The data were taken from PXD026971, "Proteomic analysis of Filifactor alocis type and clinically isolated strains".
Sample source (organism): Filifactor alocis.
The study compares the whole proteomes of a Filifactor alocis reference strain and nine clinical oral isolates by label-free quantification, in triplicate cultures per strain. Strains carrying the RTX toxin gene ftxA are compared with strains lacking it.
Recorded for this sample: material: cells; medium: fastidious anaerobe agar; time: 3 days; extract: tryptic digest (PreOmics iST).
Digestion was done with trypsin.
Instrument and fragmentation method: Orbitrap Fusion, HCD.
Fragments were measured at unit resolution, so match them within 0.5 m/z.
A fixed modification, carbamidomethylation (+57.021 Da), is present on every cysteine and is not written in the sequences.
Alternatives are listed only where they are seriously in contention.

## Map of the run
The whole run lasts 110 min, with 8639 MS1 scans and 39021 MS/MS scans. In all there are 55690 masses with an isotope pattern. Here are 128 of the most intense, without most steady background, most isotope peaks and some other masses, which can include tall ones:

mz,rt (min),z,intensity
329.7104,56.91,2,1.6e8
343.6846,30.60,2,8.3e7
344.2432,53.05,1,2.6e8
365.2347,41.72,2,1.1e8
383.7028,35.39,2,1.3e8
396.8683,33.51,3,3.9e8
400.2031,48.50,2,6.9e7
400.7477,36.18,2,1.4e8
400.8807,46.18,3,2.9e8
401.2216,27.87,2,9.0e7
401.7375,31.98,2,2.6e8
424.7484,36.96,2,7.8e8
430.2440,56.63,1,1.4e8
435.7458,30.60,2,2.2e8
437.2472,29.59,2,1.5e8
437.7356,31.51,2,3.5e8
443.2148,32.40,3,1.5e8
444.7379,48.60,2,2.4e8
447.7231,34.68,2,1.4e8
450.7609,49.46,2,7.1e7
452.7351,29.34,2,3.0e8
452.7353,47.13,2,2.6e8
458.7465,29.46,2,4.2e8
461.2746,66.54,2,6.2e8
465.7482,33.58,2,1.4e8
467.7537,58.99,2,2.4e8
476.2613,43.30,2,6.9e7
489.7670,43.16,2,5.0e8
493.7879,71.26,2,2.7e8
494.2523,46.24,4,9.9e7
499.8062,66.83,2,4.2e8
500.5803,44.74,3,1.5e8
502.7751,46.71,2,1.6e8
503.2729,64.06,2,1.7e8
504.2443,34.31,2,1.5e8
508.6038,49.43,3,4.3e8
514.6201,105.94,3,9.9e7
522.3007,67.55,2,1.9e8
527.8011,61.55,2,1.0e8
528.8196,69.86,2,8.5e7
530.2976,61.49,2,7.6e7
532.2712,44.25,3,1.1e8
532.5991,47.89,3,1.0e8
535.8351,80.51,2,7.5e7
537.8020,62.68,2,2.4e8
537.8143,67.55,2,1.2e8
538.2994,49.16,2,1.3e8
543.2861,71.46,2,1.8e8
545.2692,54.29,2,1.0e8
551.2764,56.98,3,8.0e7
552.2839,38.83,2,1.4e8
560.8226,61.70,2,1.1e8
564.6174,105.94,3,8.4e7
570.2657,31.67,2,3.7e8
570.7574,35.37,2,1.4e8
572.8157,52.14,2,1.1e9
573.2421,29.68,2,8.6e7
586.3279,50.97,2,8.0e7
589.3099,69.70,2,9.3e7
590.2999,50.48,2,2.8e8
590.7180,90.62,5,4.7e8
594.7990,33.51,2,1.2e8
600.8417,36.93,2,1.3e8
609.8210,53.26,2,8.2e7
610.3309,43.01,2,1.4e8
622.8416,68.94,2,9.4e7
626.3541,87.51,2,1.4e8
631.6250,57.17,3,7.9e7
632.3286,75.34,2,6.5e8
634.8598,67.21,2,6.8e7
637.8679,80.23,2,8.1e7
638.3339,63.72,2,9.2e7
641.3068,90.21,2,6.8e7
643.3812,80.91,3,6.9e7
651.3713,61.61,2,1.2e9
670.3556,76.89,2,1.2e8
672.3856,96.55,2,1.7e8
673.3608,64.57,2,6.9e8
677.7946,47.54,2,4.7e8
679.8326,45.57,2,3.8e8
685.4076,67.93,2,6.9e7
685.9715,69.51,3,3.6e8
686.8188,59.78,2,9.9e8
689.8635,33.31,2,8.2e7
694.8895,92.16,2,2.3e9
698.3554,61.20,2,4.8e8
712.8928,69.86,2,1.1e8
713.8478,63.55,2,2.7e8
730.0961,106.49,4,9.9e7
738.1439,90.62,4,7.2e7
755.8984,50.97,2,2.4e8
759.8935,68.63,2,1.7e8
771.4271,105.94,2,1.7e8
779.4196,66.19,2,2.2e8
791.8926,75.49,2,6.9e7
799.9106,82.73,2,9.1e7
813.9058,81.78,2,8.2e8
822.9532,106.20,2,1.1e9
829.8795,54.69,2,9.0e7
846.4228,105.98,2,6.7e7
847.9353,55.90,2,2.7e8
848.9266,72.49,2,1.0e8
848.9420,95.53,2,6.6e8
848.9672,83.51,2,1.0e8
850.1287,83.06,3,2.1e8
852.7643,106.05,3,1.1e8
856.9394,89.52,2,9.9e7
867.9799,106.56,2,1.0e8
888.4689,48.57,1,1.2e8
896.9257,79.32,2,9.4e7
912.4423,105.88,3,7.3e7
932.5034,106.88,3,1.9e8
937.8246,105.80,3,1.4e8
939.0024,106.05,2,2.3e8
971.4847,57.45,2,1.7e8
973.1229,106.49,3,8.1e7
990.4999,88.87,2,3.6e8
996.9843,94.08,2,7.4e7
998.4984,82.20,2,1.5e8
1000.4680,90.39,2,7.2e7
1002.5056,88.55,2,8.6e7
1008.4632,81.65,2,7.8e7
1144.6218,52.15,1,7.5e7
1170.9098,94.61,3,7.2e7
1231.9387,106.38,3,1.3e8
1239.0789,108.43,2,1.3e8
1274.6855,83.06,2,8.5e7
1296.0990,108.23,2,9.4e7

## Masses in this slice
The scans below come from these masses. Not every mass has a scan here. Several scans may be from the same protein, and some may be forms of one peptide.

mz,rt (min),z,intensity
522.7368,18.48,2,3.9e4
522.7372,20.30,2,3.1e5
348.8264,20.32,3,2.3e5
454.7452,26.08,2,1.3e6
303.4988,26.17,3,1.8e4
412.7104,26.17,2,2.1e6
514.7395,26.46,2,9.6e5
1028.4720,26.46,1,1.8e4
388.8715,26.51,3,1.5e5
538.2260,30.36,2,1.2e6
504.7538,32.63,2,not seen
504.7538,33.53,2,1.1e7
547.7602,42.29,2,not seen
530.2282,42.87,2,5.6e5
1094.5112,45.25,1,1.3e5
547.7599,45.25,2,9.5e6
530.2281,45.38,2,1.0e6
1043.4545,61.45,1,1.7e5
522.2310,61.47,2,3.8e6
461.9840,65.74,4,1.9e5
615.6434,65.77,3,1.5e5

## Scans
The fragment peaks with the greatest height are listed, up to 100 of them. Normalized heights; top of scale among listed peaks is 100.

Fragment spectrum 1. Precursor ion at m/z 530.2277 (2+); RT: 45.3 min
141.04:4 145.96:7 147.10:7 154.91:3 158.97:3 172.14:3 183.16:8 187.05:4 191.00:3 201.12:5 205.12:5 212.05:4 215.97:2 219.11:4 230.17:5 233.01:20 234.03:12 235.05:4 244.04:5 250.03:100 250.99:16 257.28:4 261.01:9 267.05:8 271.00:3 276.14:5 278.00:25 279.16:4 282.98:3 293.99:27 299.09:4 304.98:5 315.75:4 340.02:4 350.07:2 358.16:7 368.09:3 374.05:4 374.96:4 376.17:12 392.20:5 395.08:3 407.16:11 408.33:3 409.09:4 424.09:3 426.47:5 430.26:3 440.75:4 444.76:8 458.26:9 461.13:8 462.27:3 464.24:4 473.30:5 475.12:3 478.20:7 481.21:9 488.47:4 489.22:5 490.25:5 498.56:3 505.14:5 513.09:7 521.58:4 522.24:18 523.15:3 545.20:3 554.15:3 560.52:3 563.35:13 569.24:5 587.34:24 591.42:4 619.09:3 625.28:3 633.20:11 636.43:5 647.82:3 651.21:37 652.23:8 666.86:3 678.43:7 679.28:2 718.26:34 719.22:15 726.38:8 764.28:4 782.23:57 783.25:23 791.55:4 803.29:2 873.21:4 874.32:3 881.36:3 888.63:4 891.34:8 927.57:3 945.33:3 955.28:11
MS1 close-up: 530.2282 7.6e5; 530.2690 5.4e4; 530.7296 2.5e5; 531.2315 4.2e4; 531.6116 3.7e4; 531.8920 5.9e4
Ranked matches:
#1 NYMEDIM(+15.99)K	very strong
Source protein: Copper amine oxidase-like N-terminal domain-containing protein (HMPREF0389_01643, D6GU53)
Fragment annotation: 147.10 (y1), 293.99 (y2), 407.16 (y3), 522.24 (y4), 651.21 (y5), 782.23 (y6), 945.33 (y7), 278.00 (b2), 409.09 (b3), 505.14 (y4-NH3), 633.20 (y5-H2O), 764.28 (y6-H2O), 261.01 (b2-NH3), 250.03 (a2), 408.33 (y3 isotope), 523.15 (y4 isotope), 652.23 (y5 isotope), 783.25 (y6 isotope)

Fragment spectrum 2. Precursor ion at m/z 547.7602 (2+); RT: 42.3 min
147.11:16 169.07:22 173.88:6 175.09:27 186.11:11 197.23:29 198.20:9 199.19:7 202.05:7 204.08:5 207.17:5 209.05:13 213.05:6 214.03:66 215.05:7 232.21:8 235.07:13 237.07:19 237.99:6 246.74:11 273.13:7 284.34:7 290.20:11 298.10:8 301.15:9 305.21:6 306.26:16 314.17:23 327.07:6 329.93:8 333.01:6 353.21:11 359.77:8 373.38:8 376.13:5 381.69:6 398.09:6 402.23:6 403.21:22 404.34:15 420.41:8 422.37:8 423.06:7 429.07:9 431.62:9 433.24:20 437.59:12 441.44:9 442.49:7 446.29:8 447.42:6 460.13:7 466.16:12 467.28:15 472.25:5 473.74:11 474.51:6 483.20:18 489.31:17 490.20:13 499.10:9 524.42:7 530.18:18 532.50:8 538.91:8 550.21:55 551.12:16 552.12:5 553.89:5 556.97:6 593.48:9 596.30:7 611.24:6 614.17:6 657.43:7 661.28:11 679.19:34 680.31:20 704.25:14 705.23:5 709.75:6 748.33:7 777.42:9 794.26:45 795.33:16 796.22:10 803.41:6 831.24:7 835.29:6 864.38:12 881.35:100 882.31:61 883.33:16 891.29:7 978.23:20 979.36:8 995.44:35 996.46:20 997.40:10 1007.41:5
Ranked matches:
#1 VNSDEFIDR	very strong
Source protein: Copper amine oxidase-like N-terminal domain-containing protein (HMPREF0389_01643, D6GU53)
Fragment annotation: 175.09 (y1), 290.20 (y2), 403.21 (y3), 550.21 (y4), 679.19 (y5), 794.26 (y6), 881.35 (y7), 995.44 (y8), 214.03 (b2), 301.15 (b3), 661.28 (y5-H2O), 398.09 (b4-H2O), 186.11 (a2), 551.12 (y4 isotope), 795.33 (y6 isotope), 882.31 (y7 isotope), 996.46 (y8 isotope)

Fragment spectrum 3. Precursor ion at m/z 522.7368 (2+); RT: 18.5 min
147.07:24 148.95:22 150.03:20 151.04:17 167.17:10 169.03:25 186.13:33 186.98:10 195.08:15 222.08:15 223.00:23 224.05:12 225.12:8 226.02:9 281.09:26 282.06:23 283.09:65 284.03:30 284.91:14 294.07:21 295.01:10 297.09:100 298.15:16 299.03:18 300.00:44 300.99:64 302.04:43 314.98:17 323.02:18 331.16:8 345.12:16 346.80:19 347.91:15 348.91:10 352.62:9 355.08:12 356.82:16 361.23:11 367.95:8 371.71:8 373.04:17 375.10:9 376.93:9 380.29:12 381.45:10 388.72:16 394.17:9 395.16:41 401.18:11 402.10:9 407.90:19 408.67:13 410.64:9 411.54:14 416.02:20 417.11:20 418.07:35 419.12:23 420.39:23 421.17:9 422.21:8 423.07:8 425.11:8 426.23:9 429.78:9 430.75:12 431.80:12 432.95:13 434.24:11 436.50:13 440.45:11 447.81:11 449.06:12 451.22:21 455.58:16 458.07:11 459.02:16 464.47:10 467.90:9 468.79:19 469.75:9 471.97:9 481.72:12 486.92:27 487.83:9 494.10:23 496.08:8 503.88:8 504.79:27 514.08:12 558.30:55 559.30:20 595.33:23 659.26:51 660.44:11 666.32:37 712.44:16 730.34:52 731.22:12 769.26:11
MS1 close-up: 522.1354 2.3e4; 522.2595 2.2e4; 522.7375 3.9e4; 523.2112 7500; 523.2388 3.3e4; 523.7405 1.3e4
Ranked matches:
#1 EGQATYTM(+15.99)K	very strong
Source protein: Copper amine oxidase-like N-terminal domain-containing protein (HMPREF0389_01643, D6GU53)
Fragment annotation: 147.07 (y1), 294.07 (y2), 395.16 (y3), 558.30 (y4), 659.26 (y5), 730.34 (y6), 169.03 (b2-H2O), 297.09 (b3-H2O), 559.30 (y4 isotope), 660.44 (y5 isotope), 731.22 (y6 isotope)

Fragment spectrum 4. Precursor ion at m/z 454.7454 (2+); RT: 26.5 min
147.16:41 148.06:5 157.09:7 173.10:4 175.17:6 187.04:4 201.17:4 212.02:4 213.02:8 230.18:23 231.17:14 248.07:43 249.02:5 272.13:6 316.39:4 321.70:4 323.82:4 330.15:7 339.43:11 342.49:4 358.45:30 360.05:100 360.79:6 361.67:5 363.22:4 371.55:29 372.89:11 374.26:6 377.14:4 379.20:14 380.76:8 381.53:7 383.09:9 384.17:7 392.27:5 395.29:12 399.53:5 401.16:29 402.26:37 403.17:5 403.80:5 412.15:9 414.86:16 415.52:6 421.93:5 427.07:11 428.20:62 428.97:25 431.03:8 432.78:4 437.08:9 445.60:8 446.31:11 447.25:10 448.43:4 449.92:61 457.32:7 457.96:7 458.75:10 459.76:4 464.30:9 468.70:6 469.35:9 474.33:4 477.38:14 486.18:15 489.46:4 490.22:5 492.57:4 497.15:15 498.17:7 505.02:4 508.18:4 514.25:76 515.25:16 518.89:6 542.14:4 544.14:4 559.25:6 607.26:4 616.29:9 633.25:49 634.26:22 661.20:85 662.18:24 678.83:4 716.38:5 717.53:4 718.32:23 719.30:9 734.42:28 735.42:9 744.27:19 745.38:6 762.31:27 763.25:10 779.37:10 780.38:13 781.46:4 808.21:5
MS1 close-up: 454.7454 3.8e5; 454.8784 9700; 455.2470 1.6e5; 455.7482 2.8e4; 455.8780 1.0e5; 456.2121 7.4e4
Ranked matches:
#1 RDELFTK	very strong
Source protein: Copper amine oxidase-like N-terminal domain-containing protein (HMPREF0389_01643, D6GU53)
Fragment annotation: 147.16 (y1), 248.07 (y2), 395.29 (y3), 508.18 (y4), 272.13 (b2), 401.16 (b3), 514.25 (b4), 661.20 (b5), 762.31 (b6), 490.22 (y4-H2O), 383.09 (b3-H2O), 497.15 (b4-NH3), 744.27 (b6-H2O), 486.18 (a4), 498.17 (b4-NH3 isotope), 515.25 (b4 isotope), 662.18 (b5 isotope), 763.25 (b6 isotope)

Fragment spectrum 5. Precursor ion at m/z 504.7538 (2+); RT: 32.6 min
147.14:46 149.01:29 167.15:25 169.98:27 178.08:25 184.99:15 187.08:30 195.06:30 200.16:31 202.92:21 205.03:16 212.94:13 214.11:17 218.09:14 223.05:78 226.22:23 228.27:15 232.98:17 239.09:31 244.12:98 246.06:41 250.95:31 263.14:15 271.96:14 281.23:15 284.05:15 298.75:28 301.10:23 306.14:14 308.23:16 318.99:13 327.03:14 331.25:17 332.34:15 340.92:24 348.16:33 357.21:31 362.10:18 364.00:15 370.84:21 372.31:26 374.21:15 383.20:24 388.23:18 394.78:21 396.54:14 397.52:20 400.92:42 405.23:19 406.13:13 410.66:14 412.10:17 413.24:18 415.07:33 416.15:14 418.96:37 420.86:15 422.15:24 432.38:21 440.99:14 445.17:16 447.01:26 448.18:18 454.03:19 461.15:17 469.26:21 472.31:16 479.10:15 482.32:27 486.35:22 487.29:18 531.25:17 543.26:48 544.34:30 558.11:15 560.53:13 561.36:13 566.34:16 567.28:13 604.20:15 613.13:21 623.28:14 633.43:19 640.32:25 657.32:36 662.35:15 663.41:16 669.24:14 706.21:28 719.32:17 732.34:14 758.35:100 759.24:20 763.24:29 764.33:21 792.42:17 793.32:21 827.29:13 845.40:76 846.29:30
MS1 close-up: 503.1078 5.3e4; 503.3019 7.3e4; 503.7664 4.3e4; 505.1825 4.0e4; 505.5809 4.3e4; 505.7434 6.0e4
Ranked matches:
#1 YSTNGELPK	very strong
Source protein: Copper amine oxidase-like N-terminal domain-containing protein (HMPREF0389_01643, D6GU53)
Fragment annotation: 147.14 (y1), 244.12 (y2), 357.21 (y3), 486.35 (y4), 543.26 (y5), 657.32 (y6), 758.35 (y7), 845.40 (y8), 250.95 (b2), 469.26 (y4-NH3), 640.32 (y6-NH3), 232.98 (b2-H2O), 223.05 (a2), 759.24 (y7 isotope), 846.29 (y8 isotope)

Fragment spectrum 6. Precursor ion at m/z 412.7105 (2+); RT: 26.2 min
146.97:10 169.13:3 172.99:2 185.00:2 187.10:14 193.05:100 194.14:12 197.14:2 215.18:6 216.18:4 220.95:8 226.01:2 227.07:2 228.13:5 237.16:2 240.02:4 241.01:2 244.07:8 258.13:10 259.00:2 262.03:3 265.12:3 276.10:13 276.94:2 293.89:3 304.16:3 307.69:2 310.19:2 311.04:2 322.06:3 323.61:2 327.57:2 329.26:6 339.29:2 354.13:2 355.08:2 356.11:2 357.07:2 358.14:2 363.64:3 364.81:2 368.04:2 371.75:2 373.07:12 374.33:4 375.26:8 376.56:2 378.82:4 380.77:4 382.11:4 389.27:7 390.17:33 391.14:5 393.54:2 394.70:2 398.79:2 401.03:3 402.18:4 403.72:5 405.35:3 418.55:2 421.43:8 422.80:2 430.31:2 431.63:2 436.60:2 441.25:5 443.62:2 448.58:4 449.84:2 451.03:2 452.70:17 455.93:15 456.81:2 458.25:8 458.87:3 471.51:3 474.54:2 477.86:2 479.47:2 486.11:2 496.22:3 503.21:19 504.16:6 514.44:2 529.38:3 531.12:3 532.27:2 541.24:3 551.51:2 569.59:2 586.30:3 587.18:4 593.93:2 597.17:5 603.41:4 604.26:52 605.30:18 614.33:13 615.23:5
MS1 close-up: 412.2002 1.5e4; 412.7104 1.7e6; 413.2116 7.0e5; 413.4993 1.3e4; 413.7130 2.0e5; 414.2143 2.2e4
Ranked matches:
#1 GYTLNEK	moderate
Source protein: Copper amine oxidase-like N-terminal domain-containing protein (HMPREF0389_01643, D6GU53), if the peptide is right
Fragment annotation: 146.97 (y1), 276.10 (y2), 390.17 (y3), 503.21 (y4), 604.26 (y5), 220.95 (b2), 322.06 (b3), 258.13 (y2-H2O), 373.07 (y3-NH3), 586.30 (y5-H2O), 375.26 (y6-H2O 2+), 304.16 (b3-H2O), 193.05 (a2), 391.14 (y3 isotope), 504.16 (y4 isotope), 605.30 (y5 isotope)

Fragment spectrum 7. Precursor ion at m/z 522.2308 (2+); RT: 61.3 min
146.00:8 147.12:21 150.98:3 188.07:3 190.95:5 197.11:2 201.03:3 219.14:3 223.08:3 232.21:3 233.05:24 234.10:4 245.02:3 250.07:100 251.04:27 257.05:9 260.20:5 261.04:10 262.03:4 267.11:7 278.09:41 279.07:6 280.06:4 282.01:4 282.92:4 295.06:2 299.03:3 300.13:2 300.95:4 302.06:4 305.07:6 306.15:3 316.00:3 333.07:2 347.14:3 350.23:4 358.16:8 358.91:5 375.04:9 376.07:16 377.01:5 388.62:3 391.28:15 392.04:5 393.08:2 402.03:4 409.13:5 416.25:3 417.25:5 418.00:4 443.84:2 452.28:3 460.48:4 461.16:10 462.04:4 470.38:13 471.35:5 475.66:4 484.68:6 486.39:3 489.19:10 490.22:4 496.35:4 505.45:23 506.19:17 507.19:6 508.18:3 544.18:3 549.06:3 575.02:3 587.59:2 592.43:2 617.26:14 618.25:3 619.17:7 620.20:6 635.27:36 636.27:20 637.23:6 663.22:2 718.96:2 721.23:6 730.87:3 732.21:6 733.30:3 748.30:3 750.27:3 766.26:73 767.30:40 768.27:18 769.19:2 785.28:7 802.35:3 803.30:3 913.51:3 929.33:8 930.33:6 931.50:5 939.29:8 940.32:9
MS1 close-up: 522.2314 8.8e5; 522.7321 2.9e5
Relative to scan 1, this peptide measures about 15.99 Da lighter. Recurring here: that scan's b3 and y1. Shifted by that mass: that scan's y3 to 391.28, y4 to 506.19, y5 to 635.27, y6 to 766.26, y7 to 929.33.
Ranked matches:
#1 NYMEDIMK	very strong
Source protein: Copper amine oxidase-like N-terminal domain-containing protein (HMPREF0389_01643, D6GU53)
Fragment annotation: 147.12 (y1), 391.28 (y3), 506.19 (y4), 635.27 (y5), 766.26 (y6), 929.33 (y7), 409.13 (b3), 489.19 (y4-NH3), 617.26 (y5-H2O), 250.07 (a2), 261.04 (b2-NH3 or y2-NH3), 278.09 (y2 or b2), 490.22 (y4-NH3 isotope), 507.19 (y4 isotope), 767.30 (y6 isotope), 930.33 (y7 isotope)

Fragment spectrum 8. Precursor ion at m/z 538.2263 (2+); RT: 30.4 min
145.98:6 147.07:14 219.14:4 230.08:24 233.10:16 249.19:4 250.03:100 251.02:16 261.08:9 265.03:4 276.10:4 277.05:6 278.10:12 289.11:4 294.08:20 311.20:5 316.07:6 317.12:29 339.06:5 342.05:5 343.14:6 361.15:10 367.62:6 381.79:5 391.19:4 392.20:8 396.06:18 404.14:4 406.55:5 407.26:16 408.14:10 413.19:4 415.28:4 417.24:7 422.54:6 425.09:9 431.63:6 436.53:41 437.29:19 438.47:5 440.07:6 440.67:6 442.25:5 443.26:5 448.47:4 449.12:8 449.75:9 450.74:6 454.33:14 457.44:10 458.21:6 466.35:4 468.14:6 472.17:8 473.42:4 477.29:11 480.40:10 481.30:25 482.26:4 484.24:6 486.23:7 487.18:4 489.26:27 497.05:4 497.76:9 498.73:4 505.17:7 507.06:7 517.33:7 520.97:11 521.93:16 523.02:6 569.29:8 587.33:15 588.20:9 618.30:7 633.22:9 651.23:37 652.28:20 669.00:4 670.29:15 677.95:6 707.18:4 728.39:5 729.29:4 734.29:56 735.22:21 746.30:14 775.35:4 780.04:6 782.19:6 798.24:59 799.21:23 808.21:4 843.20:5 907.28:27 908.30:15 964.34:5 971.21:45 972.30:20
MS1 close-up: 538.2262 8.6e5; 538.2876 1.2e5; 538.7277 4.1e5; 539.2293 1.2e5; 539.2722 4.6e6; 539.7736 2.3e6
Against scan 1, this peptide measures about 16.00 Da heavier. Shared peaks include scan 1's b2, y1, y2, y3 and y5. Shifted by that mass: scan 1's b3 to 425.09, y6 to 798.24.
Ranked matches:
#1 NYM(+15.99)EDIM(+15.99)K	very strong
Source protein: Copper amine oxidase-like N-terminal domain-containing protein (HMPREF0389_01643, D6GU53)
Fragment annotation: 147.07 (y1), 294.08 (y2), 407.26 (y3), 651.23 (y5), 798.24 (y6), 481.30 (y7 2+), 278.10 (b2), 425.09 (b3), 782.19 (b6), 276.10 (y2-H2O), 277.05 (y2-NH3), 505.17 (y4-NH3), 633.22 (y5-H2O), 261.08 (b2-NH3), 250.03 (a2), 652.28 (y5 isotope), 799.21 (y6 isotope)

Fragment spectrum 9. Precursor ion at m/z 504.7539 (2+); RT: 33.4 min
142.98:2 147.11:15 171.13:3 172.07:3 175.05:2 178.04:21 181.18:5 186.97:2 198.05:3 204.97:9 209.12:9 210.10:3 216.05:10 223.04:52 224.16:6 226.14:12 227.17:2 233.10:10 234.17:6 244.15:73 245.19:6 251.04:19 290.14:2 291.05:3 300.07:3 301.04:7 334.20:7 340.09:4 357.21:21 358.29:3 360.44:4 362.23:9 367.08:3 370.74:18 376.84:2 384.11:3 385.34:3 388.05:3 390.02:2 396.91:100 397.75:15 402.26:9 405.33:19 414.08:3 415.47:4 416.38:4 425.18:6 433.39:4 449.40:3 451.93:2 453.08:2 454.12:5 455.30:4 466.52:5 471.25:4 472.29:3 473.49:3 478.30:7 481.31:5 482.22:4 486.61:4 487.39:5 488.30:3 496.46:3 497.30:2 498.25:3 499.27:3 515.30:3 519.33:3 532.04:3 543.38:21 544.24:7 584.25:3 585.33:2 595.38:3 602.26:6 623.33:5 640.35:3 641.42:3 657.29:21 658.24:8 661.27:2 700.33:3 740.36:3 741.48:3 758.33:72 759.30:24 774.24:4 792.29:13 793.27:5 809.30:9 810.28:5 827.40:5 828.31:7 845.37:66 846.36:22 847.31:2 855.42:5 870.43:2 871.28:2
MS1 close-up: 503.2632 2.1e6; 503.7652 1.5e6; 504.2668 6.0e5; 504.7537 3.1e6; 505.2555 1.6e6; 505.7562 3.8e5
The same precursor as scan 5. Shared peaks include that scan's b2, y1, y2, y3, y5, y6, y7 and y8.
Ranked matches:
#1 YSTNGELPK	very strong
Source protein: Copper amine oxidase-like N-terminal domain-containing protein (HMPREF0389_01643, D6GU53)
Fragment annotation: 147.11 (y1), 244.15 (y2), 357.21 (y3), 543.38 (y5), 657.29 (y6), 758.33 (y7), 845.37 (y8), 251.04 (b2), 226.14 (y2-H2O), 740.36 (y7-H2O), 370.74 (y7-H2O 2+), 827.40 (y8-H2O), 233.10 (b2-H2O), 223.04 (a2), 358.29 (y3 isotope), 544.24 (y5 isotope), 658.24 (y6 isotope), 759.30 (y7 isotope), 846.36 (y8 isotope)

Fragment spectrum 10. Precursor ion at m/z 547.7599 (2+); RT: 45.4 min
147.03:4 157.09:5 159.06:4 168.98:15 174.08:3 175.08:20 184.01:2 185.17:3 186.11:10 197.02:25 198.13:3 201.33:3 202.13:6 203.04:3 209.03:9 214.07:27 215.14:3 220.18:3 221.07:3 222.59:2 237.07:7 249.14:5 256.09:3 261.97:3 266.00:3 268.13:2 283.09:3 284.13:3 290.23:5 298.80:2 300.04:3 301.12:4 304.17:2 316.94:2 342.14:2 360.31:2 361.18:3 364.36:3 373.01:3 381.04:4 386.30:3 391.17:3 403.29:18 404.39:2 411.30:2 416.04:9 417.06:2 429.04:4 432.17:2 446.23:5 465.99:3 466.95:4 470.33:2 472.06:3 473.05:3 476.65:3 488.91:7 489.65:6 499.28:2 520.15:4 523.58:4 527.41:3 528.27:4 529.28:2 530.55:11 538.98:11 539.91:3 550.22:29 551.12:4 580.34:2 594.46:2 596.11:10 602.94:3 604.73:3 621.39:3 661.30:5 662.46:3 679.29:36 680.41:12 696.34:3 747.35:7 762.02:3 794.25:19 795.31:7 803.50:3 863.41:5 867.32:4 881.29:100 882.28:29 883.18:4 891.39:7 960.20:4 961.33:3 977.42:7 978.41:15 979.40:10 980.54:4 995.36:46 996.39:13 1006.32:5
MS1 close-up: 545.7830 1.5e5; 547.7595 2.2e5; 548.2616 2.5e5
The same precursor as scan 2, but 3 min later. The peaks in common include that scan's y1, y2, y3, y4, y5, y6, y7 and y8.
Ranked matches:
#1 VNSDEFIDR	very strong
Source protein: Copper amine oxidase-like N-terminal domain-containing protein (HMPREF0389_01643, D6GU53)
Fragment annotation: 175.08 (y1), 290.23 (y2), 403.29 (y3), 550.22 (y4), 679.29 (y5), 794.25 (y6), 881.29 (y7), 995.36 (y8), 214.07 (b2), 301.12 (b3), 416.04 (b4), 157.09 (y1-H2O), 661.30 (y5-H2O), 978.41 (y8-NH3), 197.02 (b2-NH3), 283.09 (b3-H2O), 284.13 (b3-NH3), 186.11 (a2), 538.98 (p-H2O 2+), 404.39 (y3 isotope), 417.06 (b4 isotope), 551.12 (y4 isotope), 680.41 (y5 isotope), 795.31 (y6 isotope), 882.28 (y7 isotope), 979.40 (y8-NH3 isotope), 996.39 (y8 isotope)

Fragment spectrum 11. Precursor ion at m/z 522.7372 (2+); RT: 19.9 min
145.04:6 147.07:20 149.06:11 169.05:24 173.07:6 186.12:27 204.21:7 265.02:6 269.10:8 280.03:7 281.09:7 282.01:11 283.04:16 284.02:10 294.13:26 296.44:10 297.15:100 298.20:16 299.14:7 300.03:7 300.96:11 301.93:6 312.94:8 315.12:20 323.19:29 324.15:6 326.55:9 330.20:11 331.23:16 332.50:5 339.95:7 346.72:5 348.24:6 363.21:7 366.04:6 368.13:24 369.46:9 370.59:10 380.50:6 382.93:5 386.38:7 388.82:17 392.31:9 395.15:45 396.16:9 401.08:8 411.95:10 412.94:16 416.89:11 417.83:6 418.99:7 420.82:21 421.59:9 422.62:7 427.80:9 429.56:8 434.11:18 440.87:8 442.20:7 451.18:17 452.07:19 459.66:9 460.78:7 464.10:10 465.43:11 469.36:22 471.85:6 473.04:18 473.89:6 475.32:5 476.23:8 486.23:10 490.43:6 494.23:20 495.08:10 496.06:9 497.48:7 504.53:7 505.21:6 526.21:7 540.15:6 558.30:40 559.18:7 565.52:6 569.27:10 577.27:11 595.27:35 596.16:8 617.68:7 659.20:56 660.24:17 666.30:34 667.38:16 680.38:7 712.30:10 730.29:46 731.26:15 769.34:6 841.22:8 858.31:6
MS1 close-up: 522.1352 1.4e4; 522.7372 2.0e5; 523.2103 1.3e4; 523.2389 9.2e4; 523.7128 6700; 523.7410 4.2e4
The same precursor as scan 3. The peaks in common include scan 3's y1, y2, y3, y4, y5 and y6.
Ranked matches:
#1 EGQATYTM(+15.99)K	very strong
Source protein: Copper amine oxidase-like N-terminal domain-containing protein (HMPREF0389_01643, D6GU53)
Fragment annotation: 147.07 (y1), 294.13 (y2), 395.15 (y3), 558.30 (y4), 659.20 (y5), 330.20 (y5 2+), 730.29 (y6), 858.31 (y7), 315.12 (b3), 540.15 (y4-H2O), 712.30 (y6-H2O), 169.05 (b2-H2O), 297.15 (b3-H2O), 368.13 (b4-H2O), 396.16 (y3 isotope), 559.18 (y4 isotope), 660.24 (y5 isotope), 731.26 (y6 isotope)

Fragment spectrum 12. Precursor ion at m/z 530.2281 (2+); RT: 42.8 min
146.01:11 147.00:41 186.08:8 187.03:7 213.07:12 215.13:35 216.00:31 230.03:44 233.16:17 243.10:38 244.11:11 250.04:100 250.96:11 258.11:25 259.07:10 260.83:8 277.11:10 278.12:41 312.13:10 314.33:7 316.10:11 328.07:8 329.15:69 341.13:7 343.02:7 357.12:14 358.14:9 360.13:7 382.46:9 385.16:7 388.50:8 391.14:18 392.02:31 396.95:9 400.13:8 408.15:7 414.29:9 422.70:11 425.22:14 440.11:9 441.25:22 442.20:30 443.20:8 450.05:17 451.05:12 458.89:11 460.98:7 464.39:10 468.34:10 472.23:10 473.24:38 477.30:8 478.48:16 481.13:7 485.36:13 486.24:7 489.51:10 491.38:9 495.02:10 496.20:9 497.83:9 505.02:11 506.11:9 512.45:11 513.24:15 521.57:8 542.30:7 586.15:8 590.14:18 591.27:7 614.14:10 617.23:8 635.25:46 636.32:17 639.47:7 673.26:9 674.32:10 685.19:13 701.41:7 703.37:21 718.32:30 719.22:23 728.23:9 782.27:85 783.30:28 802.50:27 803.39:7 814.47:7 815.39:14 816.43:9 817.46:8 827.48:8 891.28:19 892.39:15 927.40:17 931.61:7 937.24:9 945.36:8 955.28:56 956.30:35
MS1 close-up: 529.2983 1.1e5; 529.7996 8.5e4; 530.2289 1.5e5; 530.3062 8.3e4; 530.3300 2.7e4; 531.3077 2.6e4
Same precursor as scan 1, but 3 min earlier. A modification may sit on another residue here, which would move the fragments between the two sites. Recurring here: scan 1's y1, y6 and y7.
Ranked matches:
#1 NYM(+15.99)EDIMK	very strong
Source protein: Copper amine oxidase-like N-terminal domain-containing protein (HMPREF0389_01643, D6GU53)
Fragment annotation: 147.00 (y1), 278.12 (y2), 391.14 (y3), 635.25 (y5), 782.27 (y6), 392.02 (y6 2+), 945.36 (y7), 473.24 (y7 2+), 425.22 (b3), 617.23 (y5-H2O), 408.15 (b3-NH3), 250.04 (a2), 636.32 (y5 isotope), 783.30 (y6 isotope)

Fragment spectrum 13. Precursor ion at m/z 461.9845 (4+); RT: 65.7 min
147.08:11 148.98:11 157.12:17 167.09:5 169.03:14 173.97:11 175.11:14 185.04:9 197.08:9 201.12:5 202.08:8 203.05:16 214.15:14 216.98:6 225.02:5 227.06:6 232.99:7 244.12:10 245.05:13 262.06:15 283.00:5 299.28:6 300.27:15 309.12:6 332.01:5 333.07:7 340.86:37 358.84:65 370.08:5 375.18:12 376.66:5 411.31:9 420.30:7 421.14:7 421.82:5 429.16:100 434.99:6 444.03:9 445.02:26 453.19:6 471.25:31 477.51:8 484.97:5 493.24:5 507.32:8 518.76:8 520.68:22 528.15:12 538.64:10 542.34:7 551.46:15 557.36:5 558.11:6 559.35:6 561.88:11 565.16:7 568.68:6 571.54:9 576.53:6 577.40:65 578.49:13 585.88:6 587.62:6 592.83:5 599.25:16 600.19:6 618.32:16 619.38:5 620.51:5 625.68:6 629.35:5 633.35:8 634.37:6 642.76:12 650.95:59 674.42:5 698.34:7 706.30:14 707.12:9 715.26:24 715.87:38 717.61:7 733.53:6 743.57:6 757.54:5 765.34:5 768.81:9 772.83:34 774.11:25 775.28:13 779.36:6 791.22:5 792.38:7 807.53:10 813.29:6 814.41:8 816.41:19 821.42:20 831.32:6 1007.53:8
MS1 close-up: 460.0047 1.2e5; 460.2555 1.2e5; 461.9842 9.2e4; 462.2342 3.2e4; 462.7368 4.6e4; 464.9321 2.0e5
Ranked matches:
#1 VNSDEFIDRAVHSLDK	very strong
Source protein: Copper amine oxidase-like N-terminal domain-containing protein (HMPREF0389_01643, D6GU53)
Fragment annotation: 147.08 (y1), 262.06 (y2), 375.18 (y3), 599.25 (y5), 300.27 (y5 2+), 698.34 (y6), 520.68 (y9 2+), 577.40 (y10 2+), 650.95 (y11 2+), 715.87 (y12 2+), 477.51 (y12 3+), 772.83 (y13 2+), 816.41 (y14 2+), 214.15 (b2), 792.38 (b14 2+), 244.12 (y2-H2O), 245.05 (y2-NH3), 807.53 (y14-H2O 2+), 197.08 (b2-NH3), 528.15 (b5-NH3), 600.19 (y5 isotope)

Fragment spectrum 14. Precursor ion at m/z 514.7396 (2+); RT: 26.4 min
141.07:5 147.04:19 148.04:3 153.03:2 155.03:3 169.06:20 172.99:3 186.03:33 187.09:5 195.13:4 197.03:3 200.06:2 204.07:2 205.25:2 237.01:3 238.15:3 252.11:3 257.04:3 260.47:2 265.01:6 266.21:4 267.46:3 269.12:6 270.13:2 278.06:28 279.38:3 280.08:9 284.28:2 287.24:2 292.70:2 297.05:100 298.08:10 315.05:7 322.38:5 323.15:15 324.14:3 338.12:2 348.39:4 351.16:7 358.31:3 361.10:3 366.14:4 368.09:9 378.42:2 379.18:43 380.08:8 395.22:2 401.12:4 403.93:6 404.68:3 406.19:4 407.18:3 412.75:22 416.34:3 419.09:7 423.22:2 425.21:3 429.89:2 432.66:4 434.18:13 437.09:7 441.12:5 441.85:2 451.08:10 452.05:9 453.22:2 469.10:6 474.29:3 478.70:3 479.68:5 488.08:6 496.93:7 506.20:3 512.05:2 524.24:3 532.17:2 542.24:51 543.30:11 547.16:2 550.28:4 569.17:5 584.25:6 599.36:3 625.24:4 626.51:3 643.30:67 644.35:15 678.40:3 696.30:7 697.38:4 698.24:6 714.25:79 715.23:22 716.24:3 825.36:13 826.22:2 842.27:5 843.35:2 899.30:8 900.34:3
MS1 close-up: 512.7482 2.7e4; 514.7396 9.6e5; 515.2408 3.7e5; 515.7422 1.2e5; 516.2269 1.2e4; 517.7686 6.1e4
Compared with scan 3, this peptide measures about 15.99 Da lighter. Shared peaks include scan 3's y1. Shifted by that mass: that scan's y2 to 278.06, y3 to 379.18, y4 to 542.24, y5 to 643.30, y6 to 714.25.
Ranked matches:
#1 EGQATYTMK	very strong
Source protein: Copper amine oxidase-like N-terminal domain-containing protein (HMPREF0389_01643, D6GU53)
Fragment annotation: 147.04 (y1), 278.06 (y2), 379.18 (y3), 542.24 (y4), 643.30 (y5), 714.25 (y6), 842.27 (y7), 899.30 (y8), 315.05 (b3), 361.10 (y3-H2O), 625.24 (y5-H2O), 696.30 (y6-H2O), 825.36 (y7-NH3), 412.75 (y7-H2O 2+), 169.06 (b2-H2O), 297.05 (b3-H2O), 368.09 (b4-H2O), 469.10 (b5-H2O), 380.08 (y3 isotope), 543.30 (y4 isotope), 644.35 (y5 isotope), 697.38 (y6-H2O isotope), 715.23 (y6 isotope), 826.22 (y7-NH3 isotope), 843.35 (y7 isotope), 900.34 (y8 isotope)

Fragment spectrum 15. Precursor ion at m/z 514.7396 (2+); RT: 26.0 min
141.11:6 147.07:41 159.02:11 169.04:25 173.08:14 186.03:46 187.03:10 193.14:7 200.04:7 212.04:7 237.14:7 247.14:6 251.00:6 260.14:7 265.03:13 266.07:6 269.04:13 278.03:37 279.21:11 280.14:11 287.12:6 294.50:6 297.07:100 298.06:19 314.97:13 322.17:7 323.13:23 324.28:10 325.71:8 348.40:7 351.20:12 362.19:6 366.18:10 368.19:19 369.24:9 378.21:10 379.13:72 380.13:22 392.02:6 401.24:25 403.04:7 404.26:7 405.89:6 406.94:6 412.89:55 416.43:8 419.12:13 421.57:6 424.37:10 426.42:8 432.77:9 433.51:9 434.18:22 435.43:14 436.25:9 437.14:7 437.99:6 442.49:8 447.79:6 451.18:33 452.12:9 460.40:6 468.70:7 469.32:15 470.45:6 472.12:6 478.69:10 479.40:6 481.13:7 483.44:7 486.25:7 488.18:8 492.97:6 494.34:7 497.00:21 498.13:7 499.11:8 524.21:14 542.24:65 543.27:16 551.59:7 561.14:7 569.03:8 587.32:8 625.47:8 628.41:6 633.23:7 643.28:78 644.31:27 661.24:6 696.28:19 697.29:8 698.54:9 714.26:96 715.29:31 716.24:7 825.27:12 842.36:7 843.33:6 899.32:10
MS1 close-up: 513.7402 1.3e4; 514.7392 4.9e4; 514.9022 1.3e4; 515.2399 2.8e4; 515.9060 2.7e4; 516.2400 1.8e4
The same precursor as scan 14 and at about the same time. The peaks in common include scan 14's y1, y2, y3, y4, y5, y6, y7 and y8.
Ranked matches:
#1 EGQATYTMK	very strong
Source protein: Copper amine oxidase-like N-terminal domain-containing protein (HMPREF0389_01643, D6GU53)
Fragment annotation: 147.07 (y1), 278.03 (y2), 379.13 (y3), 542.24 (y4), 643.28 (y5), 714.26 (y6), 842.36 (y7), 899.32 (y8), 187.03 (b2), 314.97 (b3), 260.14 (y2-H2O), 362.19 (y3-NH3), 524.21 (y4-H2O), 696.28 (y6-H2O), 169.04 (b2-H2O), 297.07 (b3-H2O), 368.19 (b4-H2O), 633.23 (b6-NH3), 159.02 (a2), 287.12 (a3), 380.13 (y3 isotope), 543.27 (y4 isotope), 644.31 (y5 isotope), 715.29 (y6 isotope)

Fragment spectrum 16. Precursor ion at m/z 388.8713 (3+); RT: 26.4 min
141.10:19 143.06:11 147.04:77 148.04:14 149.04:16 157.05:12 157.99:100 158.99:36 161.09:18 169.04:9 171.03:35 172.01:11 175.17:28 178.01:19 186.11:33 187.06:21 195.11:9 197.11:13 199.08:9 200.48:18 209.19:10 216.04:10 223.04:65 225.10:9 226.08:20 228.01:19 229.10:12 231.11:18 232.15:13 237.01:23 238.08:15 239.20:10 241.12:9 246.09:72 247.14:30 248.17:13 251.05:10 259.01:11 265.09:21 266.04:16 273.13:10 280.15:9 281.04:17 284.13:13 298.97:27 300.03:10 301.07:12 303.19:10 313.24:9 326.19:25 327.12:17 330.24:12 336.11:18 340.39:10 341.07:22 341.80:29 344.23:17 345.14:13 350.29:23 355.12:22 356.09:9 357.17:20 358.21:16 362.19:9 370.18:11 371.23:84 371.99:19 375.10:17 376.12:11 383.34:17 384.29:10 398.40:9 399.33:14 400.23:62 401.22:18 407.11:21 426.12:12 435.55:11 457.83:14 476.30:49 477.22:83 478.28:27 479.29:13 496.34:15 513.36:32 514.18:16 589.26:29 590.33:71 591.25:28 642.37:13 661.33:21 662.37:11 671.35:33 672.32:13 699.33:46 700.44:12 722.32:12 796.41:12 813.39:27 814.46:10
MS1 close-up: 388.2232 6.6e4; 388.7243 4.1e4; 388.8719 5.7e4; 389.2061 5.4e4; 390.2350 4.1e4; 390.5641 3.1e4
Compared with scan 9, the neutral mass is about 156.10 Da heavier. The peaks in common include scan 9's b2. Shifted by that mass: that scan's y1 to 303.19 (y2 here), y2 to 400.23 (y3 here), y3 to 513.36 (y4 here), y5 to 699.33 (y6 here), y6 to 813.39 (y7 here).
Ranked matches:
#1 YSTNGELPKR	very strong
Source protein: Copper amine oxidase-like N-terminal domain-containing protein (HMPREF0389_01643, D6GU53)
Fragment annotation: 175.17 (y1), 303.19 (y2), 400.23 (y3), 513.36 (y4), 642.37 (y5), 699.33 (y6), 350.29 (y6 2+), 813.39 (y7), 457.83 (y8 2+), 251.05 (b2), 157.05 (y1-H2O), 223.04 (a2), 401.22 (y3 isotope), 700.44 (y6 isotope), 814.46 (y7 isotope)

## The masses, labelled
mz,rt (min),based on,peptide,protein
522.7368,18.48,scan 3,EGQATYTM(+15.99)K,Copper amine oxidase-like N-terminal domain-containing protein (D6GU53)
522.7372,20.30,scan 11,EGQATYTM(+15.99)K,Copper amine oxidase-like N-terminal domain-containing protein (D6GU53)
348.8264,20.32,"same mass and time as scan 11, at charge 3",EGQATYTM(+15.99)K,Copper amine oxidase-like N-terminal domain-containing protein (D6GU53)
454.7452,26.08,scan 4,RDELFTK,Copper amine oxidase-like N-terminal domain-containing protein (D6GU53)
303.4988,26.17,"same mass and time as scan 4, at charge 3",RDELFTK,Copper amine oxidase-like N-terminal domain-containing protein (D6GU53)
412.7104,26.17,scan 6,GYTLNEK (uncertain),"Copper amine oxidase-like N-terminal domain-containing protein (D6GU53), if the peptide is right"
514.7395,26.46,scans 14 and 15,EGQATYTMK,Copper amine oxidase-like N-terminal domain-containing protein (D6GU53)
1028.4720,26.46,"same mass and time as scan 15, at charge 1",EGQATYTMK,Copper amine oxidase-like N-terminal domain-containing protein (D6GU53)
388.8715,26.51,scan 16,YSTNGELPKR,Copper amine oxidase-like N-terminal domain-containing protein (D6GU53)
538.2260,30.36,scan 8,NYM(+15.99)EDIM(+15.99)K,Copper amine oxidase-like N-terminal domain-containing protein (D6GU53)
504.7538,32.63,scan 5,YSTNGELPK,Copper amine oxidase-like N-terminal domain-containing protein (D6GU53)
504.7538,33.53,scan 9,YSTNGELPK,Copper amine oxidase-like N-terminal domain-containing protein (D6GU53)
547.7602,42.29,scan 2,VNSDEFIDR,Copper amine oxidase-like N-terminal domain-containing protein (D6GU53)
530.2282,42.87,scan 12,NYM(+15.99)EDIMK,Copper amine oxidase-like N-terminal domain-containing protein (D6GU53)
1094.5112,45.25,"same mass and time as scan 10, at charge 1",VNSDEFIDR,Copper amine oxidase-like N-terminal domain-containing protein (D6GU53)
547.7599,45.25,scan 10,VNSDEFIDR,Copper amine oxidase-like N-terminal domain-containing protein (D6GU53)
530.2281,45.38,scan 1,NYMEDIM(+15.99)K,Copper amine oxidase-like N-terminal domain-containing protein (D6GU53)
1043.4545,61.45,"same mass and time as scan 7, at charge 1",NYMEDIMK,Copper amine oxidase-like N-terminal domain-containing protein (D6GU53)
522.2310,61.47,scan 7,NYMEDIMK,Copper amine oxidase-like N-terminal domain-containing protein (D6GU53)
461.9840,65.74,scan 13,VNSDEFIDRAVHSLDK,Copper amine oxidase-like N-terminal domain-containing protein (D6GU53)
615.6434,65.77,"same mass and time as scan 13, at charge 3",VNSDEFIDRAVHSLDK,Copper amine oxidase-like N-terminal domain-containing protein (D6GU53)

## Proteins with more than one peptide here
- Scans 1, 2, 3, 4, 5, 7, 8, 9, 10, 11, 12, 13, 14, 15 and 16: 7 peptides of Copper amine oxidase-like N-terminal domain-containing protein (HMPREF0389_01643, D6GU53). These scans cover residues 125-142, 187-193 and 210-234 of its 467 residues. Scan 6 may belong here too.